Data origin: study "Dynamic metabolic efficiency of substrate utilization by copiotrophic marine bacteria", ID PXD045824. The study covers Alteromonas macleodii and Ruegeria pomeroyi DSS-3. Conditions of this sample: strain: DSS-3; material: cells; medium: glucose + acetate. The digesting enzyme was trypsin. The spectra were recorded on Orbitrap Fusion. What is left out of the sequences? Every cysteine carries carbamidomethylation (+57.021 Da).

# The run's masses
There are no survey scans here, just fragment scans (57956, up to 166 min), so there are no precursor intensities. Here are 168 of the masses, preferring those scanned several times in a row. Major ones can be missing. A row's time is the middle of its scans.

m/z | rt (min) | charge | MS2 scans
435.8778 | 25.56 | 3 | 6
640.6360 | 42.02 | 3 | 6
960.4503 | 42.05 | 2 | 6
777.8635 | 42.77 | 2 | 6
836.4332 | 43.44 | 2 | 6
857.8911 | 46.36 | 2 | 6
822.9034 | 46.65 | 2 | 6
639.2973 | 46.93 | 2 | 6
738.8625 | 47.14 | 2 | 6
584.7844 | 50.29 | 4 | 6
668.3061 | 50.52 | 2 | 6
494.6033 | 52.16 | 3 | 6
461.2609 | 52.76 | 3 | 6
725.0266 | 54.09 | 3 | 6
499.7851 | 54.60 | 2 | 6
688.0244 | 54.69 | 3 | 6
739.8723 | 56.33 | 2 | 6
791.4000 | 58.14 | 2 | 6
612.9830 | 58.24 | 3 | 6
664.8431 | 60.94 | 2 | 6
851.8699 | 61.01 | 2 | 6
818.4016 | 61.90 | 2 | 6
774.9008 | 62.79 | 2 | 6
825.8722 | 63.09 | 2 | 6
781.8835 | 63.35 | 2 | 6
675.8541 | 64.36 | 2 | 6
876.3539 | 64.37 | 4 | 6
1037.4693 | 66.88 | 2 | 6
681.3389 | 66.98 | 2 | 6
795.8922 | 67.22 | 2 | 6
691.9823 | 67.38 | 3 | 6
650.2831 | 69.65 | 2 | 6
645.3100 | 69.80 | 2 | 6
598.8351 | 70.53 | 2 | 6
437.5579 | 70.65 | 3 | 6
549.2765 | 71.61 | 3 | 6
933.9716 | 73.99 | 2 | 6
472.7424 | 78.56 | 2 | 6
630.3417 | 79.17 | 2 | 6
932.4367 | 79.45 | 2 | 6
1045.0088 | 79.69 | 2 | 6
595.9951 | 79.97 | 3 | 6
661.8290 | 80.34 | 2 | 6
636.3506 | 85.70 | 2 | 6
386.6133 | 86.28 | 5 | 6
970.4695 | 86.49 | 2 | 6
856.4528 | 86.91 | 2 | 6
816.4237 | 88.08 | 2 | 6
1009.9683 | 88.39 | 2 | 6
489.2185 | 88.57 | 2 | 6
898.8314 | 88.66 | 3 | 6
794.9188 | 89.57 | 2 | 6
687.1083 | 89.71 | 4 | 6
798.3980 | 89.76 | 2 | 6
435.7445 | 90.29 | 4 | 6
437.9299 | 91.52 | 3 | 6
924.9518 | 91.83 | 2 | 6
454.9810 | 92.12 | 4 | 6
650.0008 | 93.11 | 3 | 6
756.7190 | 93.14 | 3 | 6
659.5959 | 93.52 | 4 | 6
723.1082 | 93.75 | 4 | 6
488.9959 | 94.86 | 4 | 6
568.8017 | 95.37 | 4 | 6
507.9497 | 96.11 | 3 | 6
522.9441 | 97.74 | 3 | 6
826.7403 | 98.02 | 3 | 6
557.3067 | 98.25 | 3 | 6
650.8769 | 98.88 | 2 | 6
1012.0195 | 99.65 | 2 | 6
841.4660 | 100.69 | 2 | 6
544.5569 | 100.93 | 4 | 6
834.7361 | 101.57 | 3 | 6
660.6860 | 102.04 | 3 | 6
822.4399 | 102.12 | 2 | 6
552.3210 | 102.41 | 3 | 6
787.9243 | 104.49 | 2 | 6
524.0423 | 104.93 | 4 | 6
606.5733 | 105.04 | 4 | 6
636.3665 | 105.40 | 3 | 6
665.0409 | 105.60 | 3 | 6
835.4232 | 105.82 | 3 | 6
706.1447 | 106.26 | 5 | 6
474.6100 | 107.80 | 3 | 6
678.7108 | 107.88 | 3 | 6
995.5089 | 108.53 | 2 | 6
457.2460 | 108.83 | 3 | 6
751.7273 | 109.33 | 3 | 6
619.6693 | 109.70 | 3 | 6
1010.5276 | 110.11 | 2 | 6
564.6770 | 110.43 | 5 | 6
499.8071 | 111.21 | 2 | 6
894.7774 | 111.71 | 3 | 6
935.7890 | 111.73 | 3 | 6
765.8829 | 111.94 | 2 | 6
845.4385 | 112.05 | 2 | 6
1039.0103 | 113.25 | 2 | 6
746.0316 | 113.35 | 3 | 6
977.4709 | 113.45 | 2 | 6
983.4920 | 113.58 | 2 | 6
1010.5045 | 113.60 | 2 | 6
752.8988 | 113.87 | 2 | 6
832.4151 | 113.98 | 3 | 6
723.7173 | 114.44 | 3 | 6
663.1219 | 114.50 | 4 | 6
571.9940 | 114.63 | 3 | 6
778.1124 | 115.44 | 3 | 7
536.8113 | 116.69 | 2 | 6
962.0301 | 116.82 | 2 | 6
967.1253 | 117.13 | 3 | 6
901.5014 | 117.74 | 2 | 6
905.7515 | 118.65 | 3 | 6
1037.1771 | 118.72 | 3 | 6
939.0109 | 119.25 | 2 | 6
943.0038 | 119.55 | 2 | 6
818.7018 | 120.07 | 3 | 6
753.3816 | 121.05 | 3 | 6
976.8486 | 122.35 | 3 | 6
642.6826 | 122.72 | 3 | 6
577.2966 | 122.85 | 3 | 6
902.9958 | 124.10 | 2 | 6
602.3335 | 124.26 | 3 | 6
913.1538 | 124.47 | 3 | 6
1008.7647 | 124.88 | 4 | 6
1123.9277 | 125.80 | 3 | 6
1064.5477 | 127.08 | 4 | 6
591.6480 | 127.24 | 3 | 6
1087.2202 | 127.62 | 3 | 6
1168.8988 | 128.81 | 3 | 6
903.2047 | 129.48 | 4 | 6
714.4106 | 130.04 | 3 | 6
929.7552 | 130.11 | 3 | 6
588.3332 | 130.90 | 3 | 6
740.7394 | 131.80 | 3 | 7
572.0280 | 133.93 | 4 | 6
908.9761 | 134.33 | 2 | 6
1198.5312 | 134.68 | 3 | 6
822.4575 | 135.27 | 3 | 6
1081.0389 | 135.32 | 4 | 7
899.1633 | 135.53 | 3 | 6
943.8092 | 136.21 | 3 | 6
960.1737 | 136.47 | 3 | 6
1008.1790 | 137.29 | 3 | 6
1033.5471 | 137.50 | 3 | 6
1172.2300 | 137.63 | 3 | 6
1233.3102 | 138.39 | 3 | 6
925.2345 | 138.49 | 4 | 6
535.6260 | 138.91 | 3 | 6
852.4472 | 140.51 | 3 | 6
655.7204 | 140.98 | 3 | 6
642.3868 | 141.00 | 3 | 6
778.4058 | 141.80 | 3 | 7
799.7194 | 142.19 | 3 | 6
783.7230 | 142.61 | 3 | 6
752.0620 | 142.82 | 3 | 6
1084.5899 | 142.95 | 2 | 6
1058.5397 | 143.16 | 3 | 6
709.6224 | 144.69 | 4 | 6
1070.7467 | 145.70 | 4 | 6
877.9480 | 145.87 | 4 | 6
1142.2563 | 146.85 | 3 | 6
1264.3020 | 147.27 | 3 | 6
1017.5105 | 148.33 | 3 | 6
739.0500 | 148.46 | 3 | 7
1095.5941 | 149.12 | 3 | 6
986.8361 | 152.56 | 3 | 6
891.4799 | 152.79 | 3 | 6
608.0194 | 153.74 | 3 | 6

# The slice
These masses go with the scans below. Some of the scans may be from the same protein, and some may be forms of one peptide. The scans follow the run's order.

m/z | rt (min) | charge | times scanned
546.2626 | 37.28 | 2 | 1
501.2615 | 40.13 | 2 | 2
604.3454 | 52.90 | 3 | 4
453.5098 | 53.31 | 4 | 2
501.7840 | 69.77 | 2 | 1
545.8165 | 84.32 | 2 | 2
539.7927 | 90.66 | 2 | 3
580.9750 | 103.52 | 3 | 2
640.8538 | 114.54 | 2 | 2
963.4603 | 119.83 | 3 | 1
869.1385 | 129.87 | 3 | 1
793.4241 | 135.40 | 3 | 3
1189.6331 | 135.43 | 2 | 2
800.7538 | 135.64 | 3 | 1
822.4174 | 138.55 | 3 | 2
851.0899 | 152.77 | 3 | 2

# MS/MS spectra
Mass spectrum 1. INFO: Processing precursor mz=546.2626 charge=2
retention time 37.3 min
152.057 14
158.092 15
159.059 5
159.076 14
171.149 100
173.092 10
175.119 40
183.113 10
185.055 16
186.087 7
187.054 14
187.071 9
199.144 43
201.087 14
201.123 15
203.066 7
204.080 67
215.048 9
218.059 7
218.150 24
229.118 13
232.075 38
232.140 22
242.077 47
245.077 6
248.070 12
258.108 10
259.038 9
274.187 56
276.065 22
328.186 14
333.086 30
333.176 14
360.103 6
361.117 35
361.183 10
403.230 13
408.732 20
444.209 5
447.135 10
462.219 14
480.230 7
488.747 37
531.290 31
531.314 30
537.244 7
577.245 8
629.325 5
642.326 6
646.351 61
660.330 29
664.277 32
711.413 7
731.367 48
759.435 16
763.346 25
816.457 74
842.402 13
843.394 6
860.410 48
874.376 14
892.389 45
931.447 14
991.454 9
Suggested sequence: DCGIDKEVR 99%
From: Exodeoxyribonuclease III (xth, Q5LQI1)
Peak assignments: 175.119 is y1, 274.187 is y2, 403.230 is y3, 646.351 is y5, 759.435 is y6, 816.457 is y7, 408.732 is y7²⁺, 488.747 is y8²⁺, 276.065 is b2, 333.086 is b3, 158.092 is y1-NH3, 629.325 is y5-NH3, 480.230 is y8-NH3²⁺, 248.070 is a2
Probable second peptide in the scan: VVEVSDEDAK (2+), giving 199.144 is b2, 218.150 is y2, 328.186 is b3, 333.176 is y3, 462.219 is y4, 577.245 is y5, 664.277 is y6, 763.346 is y7, 892.389 is y8, 991.454 is y9

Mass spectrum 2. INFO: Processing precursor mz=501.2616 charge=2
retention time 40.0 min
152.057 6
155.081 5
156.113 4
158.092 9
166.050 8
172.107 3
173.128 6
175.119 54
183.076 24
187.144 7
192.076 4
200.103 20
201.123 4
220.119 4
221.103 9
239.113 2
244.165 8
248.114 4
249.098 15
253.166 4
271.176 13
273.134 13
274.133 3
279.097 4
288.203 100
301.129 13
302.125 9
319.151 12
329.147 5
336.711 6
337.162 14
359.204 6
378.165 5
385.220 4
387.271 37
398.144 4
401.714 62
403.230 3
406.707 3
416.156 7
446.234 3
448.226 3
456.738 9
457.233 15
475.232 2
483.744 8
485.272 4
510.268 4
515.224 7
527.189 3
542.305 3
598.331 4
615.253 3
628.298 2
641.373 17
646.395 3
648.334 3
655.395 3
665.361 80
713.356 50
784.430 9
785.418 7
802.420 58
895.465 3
Suggested sequence: AQHYDVIR 99%
From: Large ribosomal subunit protein uL23 (rplW, Q5LLU8)
Peak assignments: 175.119 is y1, 288.203 is y2, 387.271 is y3, 665.361 is y5, 802.420 is y6, 401.714 is y6²⁺, 200.103 is b2, 337.162 is b3, 615.253 is b5, 158.092 is y1-NH3, 271.176 is y2-NH3, 485.272 is y4-NH3, 648.334 is y5-NH3, 456.738 is y7-H2O²⁺, 457.233 is y7-NH3²⁺, 183.076 is b2-NH3, 319.151 is b3-H2O, 172.107 is a2, 273.134 is int(HY-CO), 279.097 is int(YD), 301.129 is int(HY), 378.165 is int(YDV), 416.156 is int(HYD), 515.224 is int(HYDV)

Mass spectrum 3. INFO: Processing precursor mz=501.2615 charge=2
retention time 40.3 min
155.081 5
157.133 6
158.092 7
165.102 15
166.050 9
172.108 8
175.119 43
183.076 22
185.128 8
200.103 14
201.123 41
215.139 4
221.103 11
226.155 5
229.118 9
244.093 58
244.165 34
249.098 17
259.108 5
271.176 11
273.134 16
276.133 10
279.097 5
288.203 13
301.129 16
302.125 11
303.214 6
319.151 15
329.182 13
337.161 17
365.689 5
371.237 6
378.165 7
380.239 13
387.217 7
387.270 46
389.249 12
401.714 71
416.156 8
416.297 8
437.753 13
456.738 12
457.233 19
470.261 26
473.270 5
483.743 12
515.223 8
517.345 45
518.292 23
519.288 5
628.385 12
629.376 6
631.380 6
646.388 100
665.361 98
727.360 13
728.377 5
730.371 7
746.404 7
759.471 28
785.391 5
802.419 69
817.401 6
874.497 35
Same precursor as scan 2 and at about the same time. Recurring here: that scan's b2, b3, y1, y2, y3, y5, y6 and y6²⁺.
Suggested sequence: AQHYDVIR 99%
From: Large ribosomal subunit protein uL23 (rplW, Q5LLU8)
Peak assignments: 175.119 is y1, 288.203 is y2, 387.270 is y3, 665.361 is y5, 802.419 is y6, 401.714 is y6²⁺, 200.103 is b2, 337.161 is b3, 158.092 is y1-NH3, 271.176 is y2-NH3, 785.391 is y6-NH3, 456.738 is y7-H2O²⁺, 457.233 is y7-NH3²⁺, 183.076 is b2-NH3, 319.151 is b3-H2O, 172.108 is a2, 378.165 is int(YDV), 416.156 is int(HYD), 515.223 is int(HYDV)

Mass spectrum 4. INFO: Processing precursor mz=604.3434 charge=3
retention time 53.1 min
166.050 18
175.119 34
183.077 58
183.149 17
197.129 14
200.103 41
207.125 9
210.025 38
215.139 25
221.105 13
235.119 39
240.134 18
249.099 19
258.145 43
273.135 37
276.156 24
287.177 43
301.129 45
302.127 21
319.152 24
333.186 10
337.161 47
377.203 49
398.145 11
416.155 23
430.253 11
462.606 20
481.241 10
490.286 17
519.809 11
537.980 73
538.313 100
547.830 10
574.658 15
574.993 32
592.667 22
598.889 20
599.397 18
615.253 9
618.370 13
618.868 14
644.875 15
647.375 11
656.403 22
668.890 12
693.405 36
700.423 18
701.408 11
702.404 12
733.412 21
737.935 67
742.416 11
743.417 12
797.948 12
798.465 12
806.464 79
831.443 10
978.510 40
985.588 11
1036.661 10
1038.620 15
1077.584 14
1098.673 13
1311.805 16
Compared with scan 2, this peptide measures about 809.50 Da heavier. Shared peaks include scan 2's b2, b3 and b5. Shifted by that mass, divided by the ion's charge: that scan's y6²⁺ to 806.464 (y13²⁺ here).
Suggested sequence: AQHYDVIRKPIITEK 99%
From: Large ribosomal subunit protein uL23 (rplW, Q5LLU8)
Peak assignments: 276.156 is y2, 377.203 is y3, 490.286 is y4, 700.423 is y6, 598.889 is y10²⁺, 1311.805 is y11, 656.403 is y11²⁺, 737.935 is y12²⁺, 806.464 is y13²⁺, 537.980 is y13³⁺, 200.103 is b2, 337.161 is b3, 615.253 is b5, 258.145 is y2-H2O, 797.948 is y13-NH3²⁺, 183.077 is b2-NH3, 319.152 is b3-H2O, 416.155 is int(HYD), 538.313 is y13³⁺ M+1

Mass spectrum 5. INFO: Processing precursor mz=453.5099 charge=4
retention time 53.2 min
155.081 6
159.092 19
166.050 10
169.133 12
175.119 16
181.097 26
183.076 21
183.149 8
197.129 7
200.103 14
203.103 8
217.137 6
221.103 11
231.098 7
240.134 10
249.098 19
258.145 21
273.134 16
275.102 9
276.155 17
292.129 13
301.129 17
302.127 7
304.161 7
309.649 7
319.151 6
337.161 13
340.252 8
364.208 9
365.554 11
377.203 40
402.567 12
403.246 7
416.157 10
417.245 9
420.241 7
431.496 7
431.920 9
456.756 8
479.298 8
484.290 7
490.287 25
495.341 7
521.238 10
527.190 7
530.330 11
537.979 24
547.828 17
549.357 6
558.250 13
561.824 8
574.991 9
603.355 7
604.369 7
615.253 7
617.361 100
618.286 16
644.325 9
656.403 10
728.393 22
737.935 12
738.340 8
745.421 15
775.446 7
Same neutral mass as scan 4, at another charge and at about the same time. Recurring here: that scan's b3, b5, y2, y3, y4, y11²⁺, y12²⁺ and y13³⁺.
Suggested sequence: AQHYDVIRKPIITEK 99%
From: Large ribosomal subunit protein uL23 (rplW, Q5LLU8)
Peak assignments: 276.155 is y2, 377.203 is y3, 490.287 is y4, 549.357 is y9²⁺, 656.403 is y11²⁺, 737.935 is y12²⁺, 537.979 is y13³⁺, 200.103 is b2, 337.161 is b3, 615.253 is b5, 258.145 is y2-H2O, 183.076 is b2-NH3, 319.151 is b3-H2O, 416.157 is int(HYD), 484.290 is int(DVIR), 495.341 is int(IRKP)

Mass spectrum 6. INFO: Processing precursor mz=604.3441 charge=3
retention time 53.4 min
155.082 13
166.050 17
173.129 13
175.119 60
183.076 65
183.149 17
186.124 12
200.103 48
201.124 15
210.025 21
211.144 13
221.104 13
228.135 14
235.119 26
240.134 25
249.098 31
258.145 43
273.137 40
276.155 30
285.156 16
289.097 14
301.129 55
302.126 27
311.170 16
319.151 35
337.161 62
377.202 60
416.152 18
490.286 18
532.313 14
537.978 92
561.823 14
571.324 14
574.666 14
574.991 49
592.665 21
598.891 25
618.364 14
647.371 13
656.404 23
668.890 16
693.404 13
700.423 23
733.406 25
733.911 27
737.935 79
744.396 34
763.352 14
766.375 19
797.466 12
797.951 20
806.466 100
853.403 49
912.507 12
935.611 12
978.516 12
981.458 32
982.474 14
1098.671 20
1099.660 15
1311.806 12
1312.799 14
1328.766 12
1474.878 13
The same neutral mass as scan 5, at another charge and at about the same time. Recurring here: scan 5's b2, b3, y2, y3, y4, y11²⁺, y12²⁺ and y13³⁺.
Suggested sequence: AQHYDVIRKPIITEK 99%
From: Large ribosomal subunit protein uL23 (rplW, Q5LLU8)
Peak assignments: 276.155 is y2, 377.202 is y3, 490.286 is y4, 700.423 is y6, 598.891 is y10²⁺, 1311.806 is y11, 656.404 is y11²⁺, 737.935 is y12²⁺, 806.466 is y13²⁺, 537.978 is y13³⁺, 200.103 is b2, 337.161 is b3, 258.145 is y2-H2O, 797.466 is y13-H2O²⁺, 797.951 is y13-NH3²⁺, 183.076 is b2-NH3, 319.151 is b3-H2O, 1312.799 is y11 M+1

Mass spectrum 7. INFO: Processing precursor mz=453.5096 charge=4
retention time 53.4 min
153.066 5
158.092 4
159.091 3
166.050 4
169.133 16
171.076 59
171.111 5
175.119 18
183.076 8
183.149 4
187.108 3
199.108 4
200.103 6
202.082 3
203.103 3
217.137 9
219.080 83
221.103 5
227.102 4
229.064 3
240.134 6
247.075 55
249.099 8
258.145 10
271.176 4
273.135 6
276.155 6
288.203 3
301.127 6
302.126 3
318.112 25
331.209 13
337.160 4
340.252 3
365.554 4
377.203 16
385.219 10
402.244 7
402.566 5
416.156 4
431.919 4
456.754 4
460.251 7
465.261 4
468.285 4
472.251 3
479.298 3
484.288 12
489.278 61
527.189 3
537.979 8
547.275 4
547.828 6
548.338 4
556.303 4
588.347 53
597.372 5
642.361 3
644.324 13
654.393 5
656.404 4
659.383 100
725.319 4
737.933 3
Same neutral mass as scan 4, at another charge and at about the same time. The peaks in common include that scan's b2, b3, y2, y3, y11²⁺, y12²⁺ and y13³⁺.
Suggested sequence: AQHYDVIRKPIITEK 90%
From: Large ribosomal subunit protein uL23 (rplW, Q5LLU8)
Peak assignments: 276.155 is y2, 377.203 is y3, 656.404 is y11²⁺, 737.933 is y12²⁺, 537.979 is y13³⁺, 200.103 is b2, 337.160 is b3, 556.303 is b9²⁺, 258.145 is y2-H2O, 183.076 is b2-NH3

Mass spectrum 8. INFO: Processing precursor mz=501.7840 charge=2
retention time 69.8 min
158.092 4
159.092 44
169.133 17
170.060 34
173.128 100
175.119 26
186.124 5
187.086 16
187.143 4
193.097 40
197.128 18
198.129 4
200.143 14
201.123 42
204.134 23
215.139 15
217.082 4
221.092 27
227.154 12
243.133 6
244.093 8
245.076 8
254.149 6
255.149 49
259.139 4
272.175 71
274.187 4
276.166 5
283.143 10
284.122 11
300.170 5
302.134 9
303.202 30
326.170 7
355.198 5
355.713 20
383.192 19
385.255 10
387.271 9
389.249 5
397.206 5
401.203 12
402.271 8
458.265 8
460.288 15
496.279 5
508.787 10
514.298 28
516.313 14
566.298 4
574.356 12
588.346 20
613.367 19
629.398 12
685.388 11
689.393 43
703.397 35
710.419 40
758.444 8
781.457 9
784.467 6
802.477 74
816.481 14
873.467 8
Suggested sequence: WIEATVVGK 99%
From: Exodeoxyribonuclease III (xth, Q5LQI1)
Peak assignments: 204.134 is y2, 303.202 is y3, 402.271 is y4, 574.356 is y6, 703.397 is y7, 816.481 is y8, 300.170 is b2, 186.124 is y2-H2O, 685.388 is y7-H2O, 272.175 is a2, 284.122 is int(EAT-H2O), 302.134 is int(EAT), 401.203 is int(EATV), 159.092 is immonium W
Probable second peptide in the scan: GADELELVR (2+), giving 175.119 is y1, 244.093 is b3, 274.187 is y2, 387.271 is y3, 516.313 is y4, 629.398 is y5, 758.444 is y6, 873.467 is y7

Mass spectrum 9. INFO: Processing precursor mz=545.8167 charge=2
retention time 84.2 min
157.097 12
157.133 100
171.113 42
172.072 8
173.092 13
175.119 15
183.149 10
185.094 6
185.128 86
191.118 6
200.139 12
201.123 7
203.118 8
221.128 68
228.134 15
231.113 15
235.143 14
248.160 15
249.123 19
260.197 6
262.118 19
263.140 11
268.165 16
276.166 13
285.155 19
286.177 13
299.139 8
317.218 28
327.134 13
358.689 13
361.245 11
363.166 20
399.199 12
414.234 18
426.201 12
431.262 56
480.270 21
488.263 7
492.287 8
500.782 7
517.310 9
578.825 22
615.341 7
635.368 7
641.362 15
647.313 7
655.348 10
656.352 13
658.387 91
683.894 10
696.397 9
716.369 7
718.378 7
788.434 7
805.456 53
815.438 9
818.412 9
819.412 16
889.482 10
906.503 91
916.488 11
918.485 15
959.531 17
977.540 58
Suggested sequence: IATFNINGIK 99%
From: Exodeoxyribonuclease III (xth, Q5LQI1)
Peak assignments: 260.197 is y2, 317.218 is y3, 431.262 is y4, 658.387 is y6, 805.456 is y7, 906.503 is y8, 977.540 is y9, 185.128 is b2, 286.177 is b3, 414.234 is y4-NH3, 641.362 is y6-NH3, 788.434 is y7-NH3, 889.482 is y8-NH3, 959.531 is y9-H2O, 480.270 is y9-H2O²⁺, 268.165 is b3-H2O, 157.133 is a2, 172.072 is int(NG), 173.092 is int(AT), 200.139 is int(NI-CO), 221.128 is int(TF-CO), 228.134 is int(NI), 231.113 is int(TF-H2O), 249.123 is int(TF), 262.118 is int(FN), 285.155 is int(ING), 363.166 is int(TFN), 399.199 is int(NING)
Probable second peptide in the scan: AVVYYMLTK (2+), giving 171.113 is b2, 248.160 is y2, 361.245 is y3, 492.287 is y4, 655.348 is y5, 818.412 is y6

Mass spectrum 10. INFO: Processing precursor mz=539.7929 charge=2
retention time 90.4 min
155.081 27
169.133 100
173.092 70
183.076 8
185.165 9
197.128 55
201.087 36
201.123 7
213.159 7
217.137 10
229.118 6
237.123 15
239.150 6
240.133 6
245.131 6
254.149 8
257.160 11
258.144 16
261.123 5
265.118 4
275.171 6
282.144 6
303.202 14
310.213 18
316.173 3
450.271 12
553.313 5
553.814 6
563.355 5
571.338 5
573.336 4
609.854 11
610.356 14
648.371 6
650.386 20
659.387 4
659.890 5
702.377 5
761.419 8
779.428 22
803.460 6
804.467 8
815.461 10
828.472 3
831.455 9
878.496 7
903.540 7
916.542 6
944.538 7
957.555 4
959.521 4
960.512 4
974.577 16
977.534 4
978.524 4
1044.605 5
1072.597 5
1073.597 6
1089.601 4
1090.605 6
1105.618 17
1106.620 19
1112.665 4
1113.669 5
Suggested sequence: EAVESLFGVK 99%
From: Large ribosomal subunit protein uL23 (rplW, Q5LLU8)
Peak assignments: 303.202 is y3, 450.271 is y4, 563.355 is y5, 650.386 is y6, 779.428 is y7, 878.496 is y8, 201.087 is b2, 761.419 is y7-H2O, 183.076 is b2-H2O, 282.144 is b3-H2O, 173.092 is a2
Probable second peptide in the scan: AEPVLMAVRPYIQK (3+), giving 275.171 is y2, 648.371 is y5, 804.467 is y6, 903.540 is y7, 974.577 is y8, 1105.618 is y9

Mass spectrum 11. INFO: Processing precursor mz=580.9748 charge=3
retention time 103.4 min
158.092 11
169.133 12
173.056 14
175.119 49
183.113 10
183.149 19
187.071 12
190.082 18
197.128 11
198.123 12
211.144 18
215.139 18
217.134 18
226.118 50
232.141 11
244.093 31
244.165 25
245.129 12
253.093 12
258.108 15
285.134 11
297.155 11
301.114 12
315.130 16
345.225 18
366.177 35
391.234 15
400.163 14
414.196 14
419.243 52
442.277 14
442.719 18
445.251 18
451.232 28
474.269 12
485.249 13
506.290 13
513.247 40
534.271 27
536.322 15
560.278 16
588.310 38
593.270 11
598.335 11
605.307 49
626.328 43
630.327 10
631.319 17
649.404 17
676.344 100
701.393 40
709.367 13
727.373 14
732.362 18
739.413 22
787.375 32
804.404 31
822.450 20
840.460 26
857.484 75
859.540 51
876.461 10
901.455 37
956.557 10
Suggested sequence: IDHFLLTPQAADLMR 99%
From: Exodeoxyribonuclease III (xth, Q5LQI1)
Peak assignments: 175.119 is y1, 419.243 is y3, 534.271 is y4, 605.307 is y5, 676.344 is y6, 804.404 is y7, 901.455 is y8, 451.232 is y8²⁺, 366.177 is b3, 513.247 is b4, 626.328 is b5, 739.413 is b6, 840.460 is b7, 158.092 is y1-NH3, 787.375 is y7-NH3, 442.719 is y8-NH3²⁺, 822.450 is b7-H2O, 485.249 is a4, 598.335 is a5, 187.071 is int(AD), 197.128 is int(LT-H2O), 198.123 is int(PQ-CO), 215.139 is int(LT), 226.118 is int(PQ), 253.093 is int(DH), 258.108 is int(AAD), 285.134 is int(HF), 297.155 is int(PQA), 400.163 is int(DHF)

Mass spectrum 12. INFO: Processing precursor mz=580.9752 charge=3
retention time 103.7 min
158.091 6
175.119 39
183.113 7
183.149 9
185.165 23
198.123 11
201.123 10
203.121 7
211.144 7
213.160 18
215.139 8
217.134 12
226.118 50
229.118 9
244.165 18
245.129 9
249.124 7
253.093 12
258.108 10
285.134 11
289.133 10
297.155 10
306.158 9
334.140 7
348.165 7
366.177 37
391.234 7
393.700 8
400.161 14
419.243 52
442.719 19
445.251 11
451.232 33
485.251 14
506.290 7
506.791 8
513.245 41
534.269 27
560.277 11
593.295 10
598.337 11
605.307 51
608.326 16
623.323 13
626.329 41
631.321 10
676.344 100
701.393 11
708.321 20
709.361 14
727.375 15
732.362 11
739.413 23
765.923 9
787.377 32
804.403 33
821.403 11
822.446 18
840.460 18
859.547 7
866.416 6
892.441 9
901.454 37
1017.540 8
The same precursor as scan 11 and at about the same time. The peaks in common include that scan's y1, y3, y4, y5, y6, y7, y8 and y8²⁺.
Suggested sequence: IDHFLLTPQAADLMR 99%
From: Exodeoxyribonuclease III (xth, Q5LQI1)
Peak assignments: 175.119 is y1, 306.158 is y2, 419.243 is y3, 534.269 is y4, 605.307 is y5, 676.344 is y6, 804.403 is y7, 901.454 is y8, 451.232 is y8²⁺, 229.118 is b2, 366.177 is b3, 513.245 is b4, 626.329 is b5, 739.413 is b6, 840.460 is b7, 158.091 is y1-NH3, 289.133 is y2-NH3, 787.377 is y7-NH3, 393.700 is y7-H2O²⁺, 442.719 is y8-NH3²⁺, 348.165 is b3-H2O, 822.446 is b7-H2O, 201.123 is a2, 485.251 is a4, 598.337 is a5, 198.123 is int(PQ-CO), 215.139 is int(LT), 226.118 is int(PQ), 245.129 is int(LM), 253.093 is int(DH), 258.108 is int(AAD), 285.134 is int(HF), 297.155 is int(PQA), 400.161 is int(DHF)

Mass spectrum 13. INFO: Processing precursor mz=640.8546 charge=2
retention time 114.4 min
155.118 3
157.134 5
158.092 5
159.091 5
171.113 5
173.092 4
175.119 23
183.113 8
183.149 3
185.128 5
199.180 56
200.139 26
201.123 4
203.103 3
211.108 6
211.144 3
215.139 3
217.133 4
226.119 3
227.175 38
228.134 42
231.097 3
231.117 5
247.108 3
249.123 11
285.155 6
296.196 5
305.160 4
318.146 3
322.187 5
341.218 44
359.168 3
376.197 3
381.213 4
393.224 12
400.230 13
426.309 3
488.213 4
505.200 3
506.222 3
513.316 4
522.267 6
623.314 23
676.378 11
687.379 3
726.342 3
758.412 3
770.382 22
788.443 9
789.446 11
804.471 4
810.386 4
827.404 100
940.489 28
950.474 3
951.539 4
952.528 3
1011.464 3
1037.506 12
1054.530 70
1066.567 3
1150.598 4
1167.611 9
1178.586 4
Suggested sequence: ILNLGFTEAFR 99%
From: Exodeoxyribonuclease III (xth, Q5LQI1)
Peak assignments: 175.119 is y1, 322.187 is y2, 393.224 is y3, 522.267 is y4, 623.314 is y5, 770.382 is y6, 827.404 is y7, 940.489 is y8, 1054.530 is y9, 1167.611 is y10, 227.175 is b2, 341.218 is b3, 158.092 is y1-NH3, 305.160 is y2-NH3, 376.197 is y3-NH3, 1037.506 is y9-NH3, 1150.598 is y10-NH3, 199.180 is a2, 171.113 is int(LG), 200.139 is int(LN-CO), 203.103 is int(TE-CO), 228.134 is int(LN), 231.097 is int(TE), 249.123 is int(FT), 285.155 is int(NLG)
Probable second peptide in the scan: EFYTALEDFKYLPAGR (3+), giving 400.230 is y4, 513.316 is y5, 676.378 is y6, 804.471 is y7, 951.539 is y8, 1066.567 is y9

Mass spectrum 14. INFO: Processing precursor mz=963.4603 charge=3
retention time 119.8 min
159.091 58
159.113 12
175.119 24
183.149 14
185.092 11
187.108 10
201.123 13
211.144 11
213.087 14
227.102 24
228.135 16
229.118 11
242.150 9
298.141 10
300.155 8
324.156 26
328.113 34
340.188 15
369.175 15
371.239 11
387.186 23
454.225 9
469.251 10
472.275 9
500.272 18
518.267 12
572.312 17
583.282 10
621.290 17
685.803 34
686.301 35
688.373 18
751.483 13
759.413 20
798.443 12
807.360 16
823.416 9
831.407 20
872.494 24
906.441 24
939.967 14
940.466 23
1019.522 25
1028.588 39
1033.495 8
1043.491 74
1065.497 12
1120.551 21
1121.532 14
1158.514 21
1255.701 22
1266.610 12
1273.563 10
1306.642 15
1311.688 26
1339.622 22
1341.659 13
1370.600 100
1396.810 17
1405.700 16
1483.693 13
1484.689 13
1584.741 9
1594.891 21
Suggested sequence: TGIDLPPEPEAWVIPDDPDCVSNPVR 99%
From: Monooxygenase (SPO3682, Q5LM81)
Peak assignments: 175.119 is y1, 371.239 is y3, 572.312 is y5, 831.407 is y7, 1043.491 is y9, 1158.514 is y10, 1273.563 is y11, 1370.600 is y12, 685.803 is y12²⁺, 1483.693 is y13, 1033.495 is y18²⁺, 387.186 is b4, 500.272 is b5, 823.416 is b8, 1120.551 is b11, 1306.642 is b12, 1405.700 is b13, 369.175 is b4-H2O, 472.275 is a5, 159.113 is int(VS-CO), 183.149 is int(LP-CO), 185.092 is int(PD-CO), 187.108 is int(VS), 201.123 is int(ID-CO), 211.144 is int(LP), 213.087 is int(PD), 227.102 is int(PE), 229.118 is int(ID), 298.141 is int(PEA), 324.156 is int(PPE), 328.113 is int(PDD), 621.290 is int(PPEPEA), 159.091 is immonium W, 686.301 is y12²⁺ M+1, 1484.689 is y13 M+1

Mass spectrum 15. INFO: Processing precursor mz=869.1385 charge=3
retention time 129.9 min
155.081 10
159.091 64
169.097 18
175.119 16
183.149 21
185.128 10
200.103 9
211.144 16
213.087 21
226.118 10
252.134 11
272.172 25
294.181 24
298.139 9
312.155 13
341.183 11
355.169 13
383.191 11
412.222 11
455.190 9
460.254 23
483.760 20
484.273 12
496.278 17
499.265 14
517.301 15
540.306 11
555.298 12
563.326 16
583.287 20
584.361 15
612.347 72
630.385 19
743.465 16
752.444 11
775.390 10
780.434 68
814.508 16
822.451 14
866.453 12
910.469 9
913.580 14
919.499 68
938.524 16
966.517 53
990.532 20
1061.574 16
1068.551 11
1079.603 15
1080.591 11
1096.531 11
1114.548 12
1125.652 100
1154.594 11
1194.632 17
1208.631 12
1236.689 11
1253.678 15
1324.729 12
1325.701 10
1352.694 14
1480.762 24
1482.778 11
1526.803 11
Suggested sequence: ARAEALPAWLDSAQPDVALLQEIK 99%
From: Exodeoxyribonuclease III (xth, Q5LQI1)
Peak assignments: 517.301 is y4, 630.385 is y5, 743.465 is y6, 814.508 is y7, 913.580 is y8, 1125.652 is y10, 563.326 is y10²⁺, 1324.729 is y12, 1526.803 is y14, 499.265 is b5, 612.347 is b6, 780.434 is b8, 966.517 is b9, 483.760 is b9²⁺, 1079.603 is b10, 540.306 is b10²⁺, 1194.632 is b11, 1352.694 is b13, 1480.762 is b14, 1236.689 is y11-NH3, 1080.591 is y20-H2O²⁺, 1061.574 is b10-H2O, 752.444 is a8, 938.524 is a9, 169.097 is int(PA), 183.149 is int(LP-CO), 185.128 is int(AL), 200.103 is int(AQ), 211.144 is int(LP), 213.087 is int(PD), 226.118 is int(QP), 312.155 is int(PDV), 383.191 is int(PDVA), 496.278 is int(PDVAL), 583.287 is int(PAWLD), 159.091 is immonium W

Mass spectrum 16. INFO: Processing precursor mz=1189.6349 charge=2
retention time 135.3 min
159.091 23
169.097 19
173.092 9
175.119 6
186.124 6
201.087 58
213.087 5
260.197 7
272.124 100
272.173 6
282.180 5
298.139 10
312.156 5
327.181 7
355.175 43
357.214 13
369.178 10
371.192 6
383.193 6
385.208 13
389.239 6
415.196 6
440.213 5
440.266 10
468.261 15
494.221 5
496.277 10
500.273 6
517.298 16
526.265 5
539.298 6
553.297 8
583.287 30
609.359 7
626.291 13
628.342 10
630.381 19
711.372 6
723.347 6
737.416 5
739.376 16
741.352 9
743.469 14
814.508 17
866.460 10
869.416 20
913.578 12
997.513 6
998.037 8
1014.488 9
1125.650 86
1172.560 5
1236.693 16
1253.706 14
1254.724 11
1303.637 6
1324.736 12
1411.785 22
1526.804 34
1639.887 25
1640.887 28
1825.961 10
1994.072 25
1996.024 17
Relative to scan 15, the neutral mass is about 227.14 Da lighter. The peaks in common include scan 15's y4, y5, y6, y7, y8, y10, y12 and y14. Moved by the same mass: scan 15's b5 to 272.124 (b3 here), b6 to 385.208 (b4 here), b8 to 553.297 (b6 here), b9 to 739.376 (b7 here).
Suggested sequence: AEALPAWLDSAQPDVALLQEIK 99%
From: Exodeoxyribonuclease III (xth, Q5LQI1)
Peak assignments: 260.197 is y2, 389.239 is y3, 517.298 is y4, 630.381 is y5, 743.469 is y6, 814.508 is y7, 913.578 is y8, 1125.650 is y10, 1253.706 is y11, 1324.736 is y12, 1411.785 is y13, 1526.804 is y14, 1639.887 is y15, 1825.961 is y16, 1994.072 is y18, 201.087 is b2, 272.124 is b3, 385.208 is b4, 553.297 is b6, 739.376 is b7, 500.273 is y4-NH3, 1236.693 is y11-NH3, 173.092 is a2, 357.214 is a4, 169.097 is int(PA), 213.087 is int(PD), 282.180 is int(ALP), 312.156 is int(PDV), 355.175 is int(PAW), 371.192 is int(LQE), 383.193 is int(PDVA), 415.196 is int(WLD), 440.213 is int(QPDV), 468.261 is int(LPAW), 496.277 is int(PDVAL), 583.287 is int(PAWLD), 609.359 is int(PDVALL), 159.091 is immonium W, 1640.887 is y15 M+1

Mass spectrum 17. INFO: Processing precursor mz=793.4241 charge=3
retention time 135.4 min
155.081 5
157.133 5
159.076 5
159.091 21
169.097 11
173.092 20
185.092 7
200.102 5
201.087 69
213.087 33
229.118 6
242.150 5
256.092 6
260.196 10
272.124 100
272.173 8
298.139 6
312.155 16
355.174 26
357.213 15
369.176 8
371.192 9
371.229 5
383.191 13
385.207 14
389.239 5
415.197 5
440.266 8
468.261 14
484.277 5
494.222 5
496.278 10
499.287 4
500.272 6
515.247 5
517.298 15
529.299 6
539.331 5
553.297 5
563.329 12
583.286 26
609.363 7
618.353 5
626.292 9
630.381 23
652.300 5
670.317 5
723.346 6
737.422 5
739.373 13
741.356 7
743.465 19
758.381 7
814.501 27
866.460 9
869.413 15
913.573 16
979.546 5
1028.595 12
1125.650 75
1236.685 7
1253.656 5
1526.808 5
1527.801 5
The same neutral mass as scan 16, at another charge and at about the same time. Recurring here: that scan's y3, y4, y5, y6, y7, y8, y10 and y14.
Suggested sequence: AEALPAWLDSAQPDVALLQEIK 99%
From: Exodeoxyribonuclease III (xth, Q5LQI1)
Peak assignments: 260.196 is y2, 389.239 is y3, 517.298 is y4, 630.381 is y5, 743.465 is y6, 814.501 is y7, 913.573 is y8, 1028.595 is y9, 1125.650 is y10, 563.329 is y10²⁺, 1526.808 is y14, 201.087 is b2, 272.124 is b3, 385.207 is b4, 553.297 is b6, 739.373 is b7, 371.229 is y3-H2O, 499.287 is y4-H2O, 500.272 is y4-NH3, 1236.685 is y11-NH3, 618.353 is y11-H2O²⁺, 173.092 is a2, 357.213 is a4, 159.076 is int(SA), 169.097 is int(PA), 185.092 is int(PD-CO), 200.102 is int(AQ), 213.087 is int(PD), 229.118 is int(LD), 242.150 is int(LQ), 312.155 is int(PDV), 355.174 is int(PAW), 371.192 is int(LQE), 383.191 is int(PDVA), 415.197 is int(WLD), 468.261 is int(LPAW), 484.277 is int(LLQE), 496.278 is int(PDVAL), 583.286 is int(PAWLD), 609.363 is int(PDVALL), 670.317 is int(PAWLDS), 159.091 is immonium W, 1527.801 is y14 M+1

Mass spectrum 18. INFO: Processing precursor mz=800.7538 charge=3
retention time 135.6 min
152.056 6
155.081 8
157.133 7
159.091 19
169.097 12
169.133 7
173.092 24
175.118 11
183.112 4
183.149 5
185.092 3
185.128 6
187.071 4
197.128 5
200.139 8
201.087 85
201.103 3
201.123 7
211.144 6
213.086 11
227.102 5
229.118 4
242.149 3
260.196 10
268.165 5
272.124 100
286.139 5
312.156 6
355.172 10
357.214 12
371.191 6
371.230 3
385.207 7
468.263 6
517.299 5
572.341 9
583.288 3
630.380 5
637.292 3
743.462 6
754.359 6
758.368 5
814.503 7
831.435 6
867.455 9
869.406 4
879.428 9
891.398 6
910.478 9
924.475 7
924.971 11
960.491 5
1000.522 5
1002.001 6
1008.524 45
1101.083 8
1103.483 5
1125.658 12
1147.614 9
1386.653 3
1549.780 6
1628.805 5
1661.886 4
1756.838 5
Relative to scan 16, the neutral mass is about 21.98 Da heavier. The peaks in common include scan 16's b2, b3, b4, y2, y4, y5, y6 and y7. Shifted by that mass: scan 16's y10 to 1147.614, y15 to 1661.886.
Suggested sequence: AEALPAWLDSAQPDVALLQEIK, carrying a sodium ion in place of a proton (+21.982 Da) at an undetermined site 90%
From: Exodeoxyribonuclease III (xth, Q5LQI1)
Peak assignments: 260.196 is y2, 517.299 is y4, 630.380 is y5, 743.462 is y6, 814.503 is y7, 1147.614 is y10, 1661.886 is y15, 831.435 is y15²⁺, 924.475 is y16²⁺, 1008.524 is y18²⁺, 201.087 is b2, 272.124 is b3, 385.207 is b4, 371.230 is y3-H2O, 173.092 is a2, 357.214 is a4, 157.133 is int(AL-CO), 169.097 is int(PA), 183.149 is int(LP-CO), 185.128 is int(AL), 201.123 is int(LD-CO), 211.144 is int(LP), 229.118 is int(LD), 242.149 is int(LQ), 371.191 is int(LQE), 468.263 is int(LPAW), 583.288 is int(PAWLD), 159.091 is immonium W, 924.971 is y16²⁺ M+1

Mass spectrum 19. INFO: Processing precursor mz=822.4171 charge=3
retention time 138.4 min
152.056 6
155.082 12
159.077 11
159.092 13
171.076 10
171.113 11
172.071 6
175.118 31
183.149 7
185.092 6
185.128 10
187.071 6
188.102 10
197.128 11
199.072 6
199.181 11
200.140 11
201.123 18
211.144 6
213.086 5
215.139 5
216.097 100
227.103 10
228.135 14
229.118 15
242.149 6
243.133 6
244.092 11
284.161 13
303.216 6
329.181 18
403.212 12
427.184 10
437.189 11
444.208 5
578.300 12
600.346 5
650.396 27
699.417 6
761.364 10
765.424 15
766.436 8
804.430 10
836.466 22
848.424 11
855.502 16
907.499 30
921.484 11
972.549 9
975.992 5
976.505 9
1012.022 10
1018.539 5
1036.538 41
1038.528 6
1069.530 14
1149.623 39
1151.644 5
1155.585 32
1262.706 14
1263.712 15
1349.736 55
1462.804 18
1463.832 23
Suggested sequence: TNLDAGDANMLSLLEAADAYIKR 99%
From: Monooxygenase (SPO3682, Q5LM81)
Peak assignments: 175.118 is y1, 303.216 is y2, 650.396 is y5, 765.424 is y6, 836.466 is y7, 907.499 is y8, 1036.538 is y9, 1149.623 is y10, 1262.706 is y11, 1349.736 is y12, 975.992 is y18²⁺, 216.097 is b2, 329.181 is b3, 444.208 is b4, 200.140 is y3-NH3²⁺, 199.072 is b2-NH3, 427.184 is b4-NH3, 188.102 is a2, 159.077 is int(DA-CO), 187.071 is int(DA), 201.123 is int(LS), 215.139 is int(LE-CO), 228.135 is int(NL), 229.118 is int(LD), 243.133 is int(LE), 244.092 is int(DAG), 1263.712 is y11 M+1

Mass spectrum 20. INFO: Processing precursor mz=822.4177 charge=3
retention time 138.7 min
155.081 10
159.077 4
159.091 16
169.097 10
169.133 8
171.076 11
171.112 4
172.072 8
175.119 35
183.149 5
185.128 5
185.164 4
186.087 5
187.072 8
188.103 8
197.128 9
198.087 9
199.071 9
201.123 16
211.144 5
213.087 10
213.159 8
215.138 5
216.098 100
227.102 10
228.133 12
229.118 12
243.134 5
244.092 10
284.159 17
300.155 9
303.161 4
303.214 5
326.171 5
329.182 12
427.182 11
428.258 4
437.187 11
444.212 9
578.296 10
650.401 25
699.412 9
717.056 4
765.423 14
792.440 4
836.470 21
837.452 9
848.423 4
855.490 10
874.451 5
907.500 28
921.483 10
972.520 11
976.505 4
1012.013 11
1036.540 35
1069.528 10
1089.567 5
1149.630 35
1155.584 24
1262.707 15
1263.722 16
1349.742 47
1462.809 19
The same precursor as scan 19 and at about the same time. The peaks in common include scan 19's y5, y6, y7, y8, y9, y10, y11 and y12.
Suggested sequence: TNLDAGDANMLSLLEAADAYIKR 99%
From: Monooxygenase (SPO3682, Q5LM81)
Peak assignments: 175.119 is y1, 303.214 is y2, 650.401 is y5, 765.423 is y6, 836.470 is y7, 907.500 is y8, 1036.540 is y9, 1149.630 is y10, 1262.707 is y11, 1349.742 is y12, 1462.809 is y13, 216.098 is b2, 329.182 is b3, 444.212 is b4, 198.087 is b2-H2O, 199.071 is b2-NH3, 427.182 is b4-NH3, 188.103 is a2, 159.077 is int(DA-CO), 186.087 is int(AN), 187.072 is int(DA), 201.123 is int(LS), 215.138 is int(LE-CO), 228.133 is int(NL), 229.118 is int(LD), 243.134 is int(LE), 244.092 is int(DAG), 300.155 is int(LDA)

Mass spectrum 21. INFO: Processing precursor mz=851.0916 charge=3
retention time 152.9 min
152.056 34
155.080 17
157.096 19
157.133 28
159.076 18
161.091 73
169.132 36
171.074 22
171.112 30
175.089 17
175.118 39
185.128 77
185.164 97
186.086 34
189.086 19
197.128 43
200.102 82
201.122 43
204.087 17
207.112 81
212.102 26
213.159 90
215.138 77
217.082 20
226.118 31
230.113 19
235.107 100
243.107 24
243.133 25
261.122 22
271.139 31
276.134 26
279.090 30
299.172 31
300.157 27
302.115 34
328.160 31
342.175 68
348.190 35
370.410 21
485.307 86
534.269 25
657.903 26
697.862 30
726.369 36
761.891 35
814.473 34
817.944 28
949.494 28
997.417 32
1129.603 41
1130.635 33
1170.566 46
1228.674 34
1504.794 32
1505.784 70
Suggested sequence: STMASENGAVVFEVSIDSNKPQIK 90%
From: Large ribosomal subunit protein uL23 (rplW, Q5LLU8)
Peak assignments: 485.307 is y4, 814.473 is y7, 1129.603 is y10, 1228.674 is y11, 1504.794 is y13, 189.086 is b2, 171.074 is b2-H2O, 302.115 is b3-H2O, 161.091 is a2

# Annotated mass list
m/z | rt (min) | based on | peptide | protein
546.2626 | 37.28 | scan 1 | DCGIDKEVR | xth
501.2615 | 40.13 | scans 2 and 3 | AQHYDVIR | rplW
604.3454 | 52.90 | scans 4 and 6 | AQHYDVIRKPIITEK | rplW
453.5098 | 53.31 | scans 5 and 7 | AQHYDVIRKPIITEK | rplW
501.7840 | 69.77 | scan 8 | WIEATVVGK | xth
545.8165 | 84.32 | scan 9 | IATFNINGIK | xth
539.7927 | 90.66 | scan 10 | EAVESLFGVK | rplW
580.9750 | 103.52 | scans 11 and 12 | IDHFLLTPQAADLMR | xth
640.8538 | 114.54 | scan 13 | ILNLGFTEAFR | xth
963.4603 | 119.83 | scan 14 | TGIDLPPEPEAWVIPDDPDCVSNPVR | Monooxygenase (Q5LM81)
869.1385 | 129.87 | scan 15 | ARAEALPAWLDSAQPDVALLQEIK | xth
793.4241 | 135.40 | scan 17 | AEALPAWLDSAQPDVALLQEIK | xth
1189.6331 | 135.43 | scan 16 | AEALPAWLDSAQPDVALLQEIK | xth
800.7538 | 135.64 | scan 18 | AEALPAWLDSAQPDVALLQEIK with a sodium ion in place of a proton (+21.982 Da); the site is not settled | xth
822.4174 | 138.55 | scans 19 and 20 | TNLDAGDANMLSLLEAADAYIKR | Monooxygenase (Q5LM81)
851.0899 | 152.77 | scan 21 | STMASENGAVVFEVSIDSNKPQIK | rplW

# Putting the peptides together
- Scans 1, 8, 9, 11, 12, 13, 15, 16, 17 and 18: 7 peptides of Exodeoxyribonuclease III (xth, Q5LQI1). These scans cover residues 3-36, 91-99, 191-201 and 228-251 of its 268 residues.
- Scans 2, 3, 4, 5, 6, 7, 10 and 21: 4 peptides of Large ribosomal subunit protein uL23 (rplW, Q5LLU8). These scans cover residues 5-53 of its 98 residues.
- Scans 14, 19 and 20: 2 peptides of Monooxygenase (SPO3682, Q5LM81). These scans cover residues 283-331 of its 424 residues.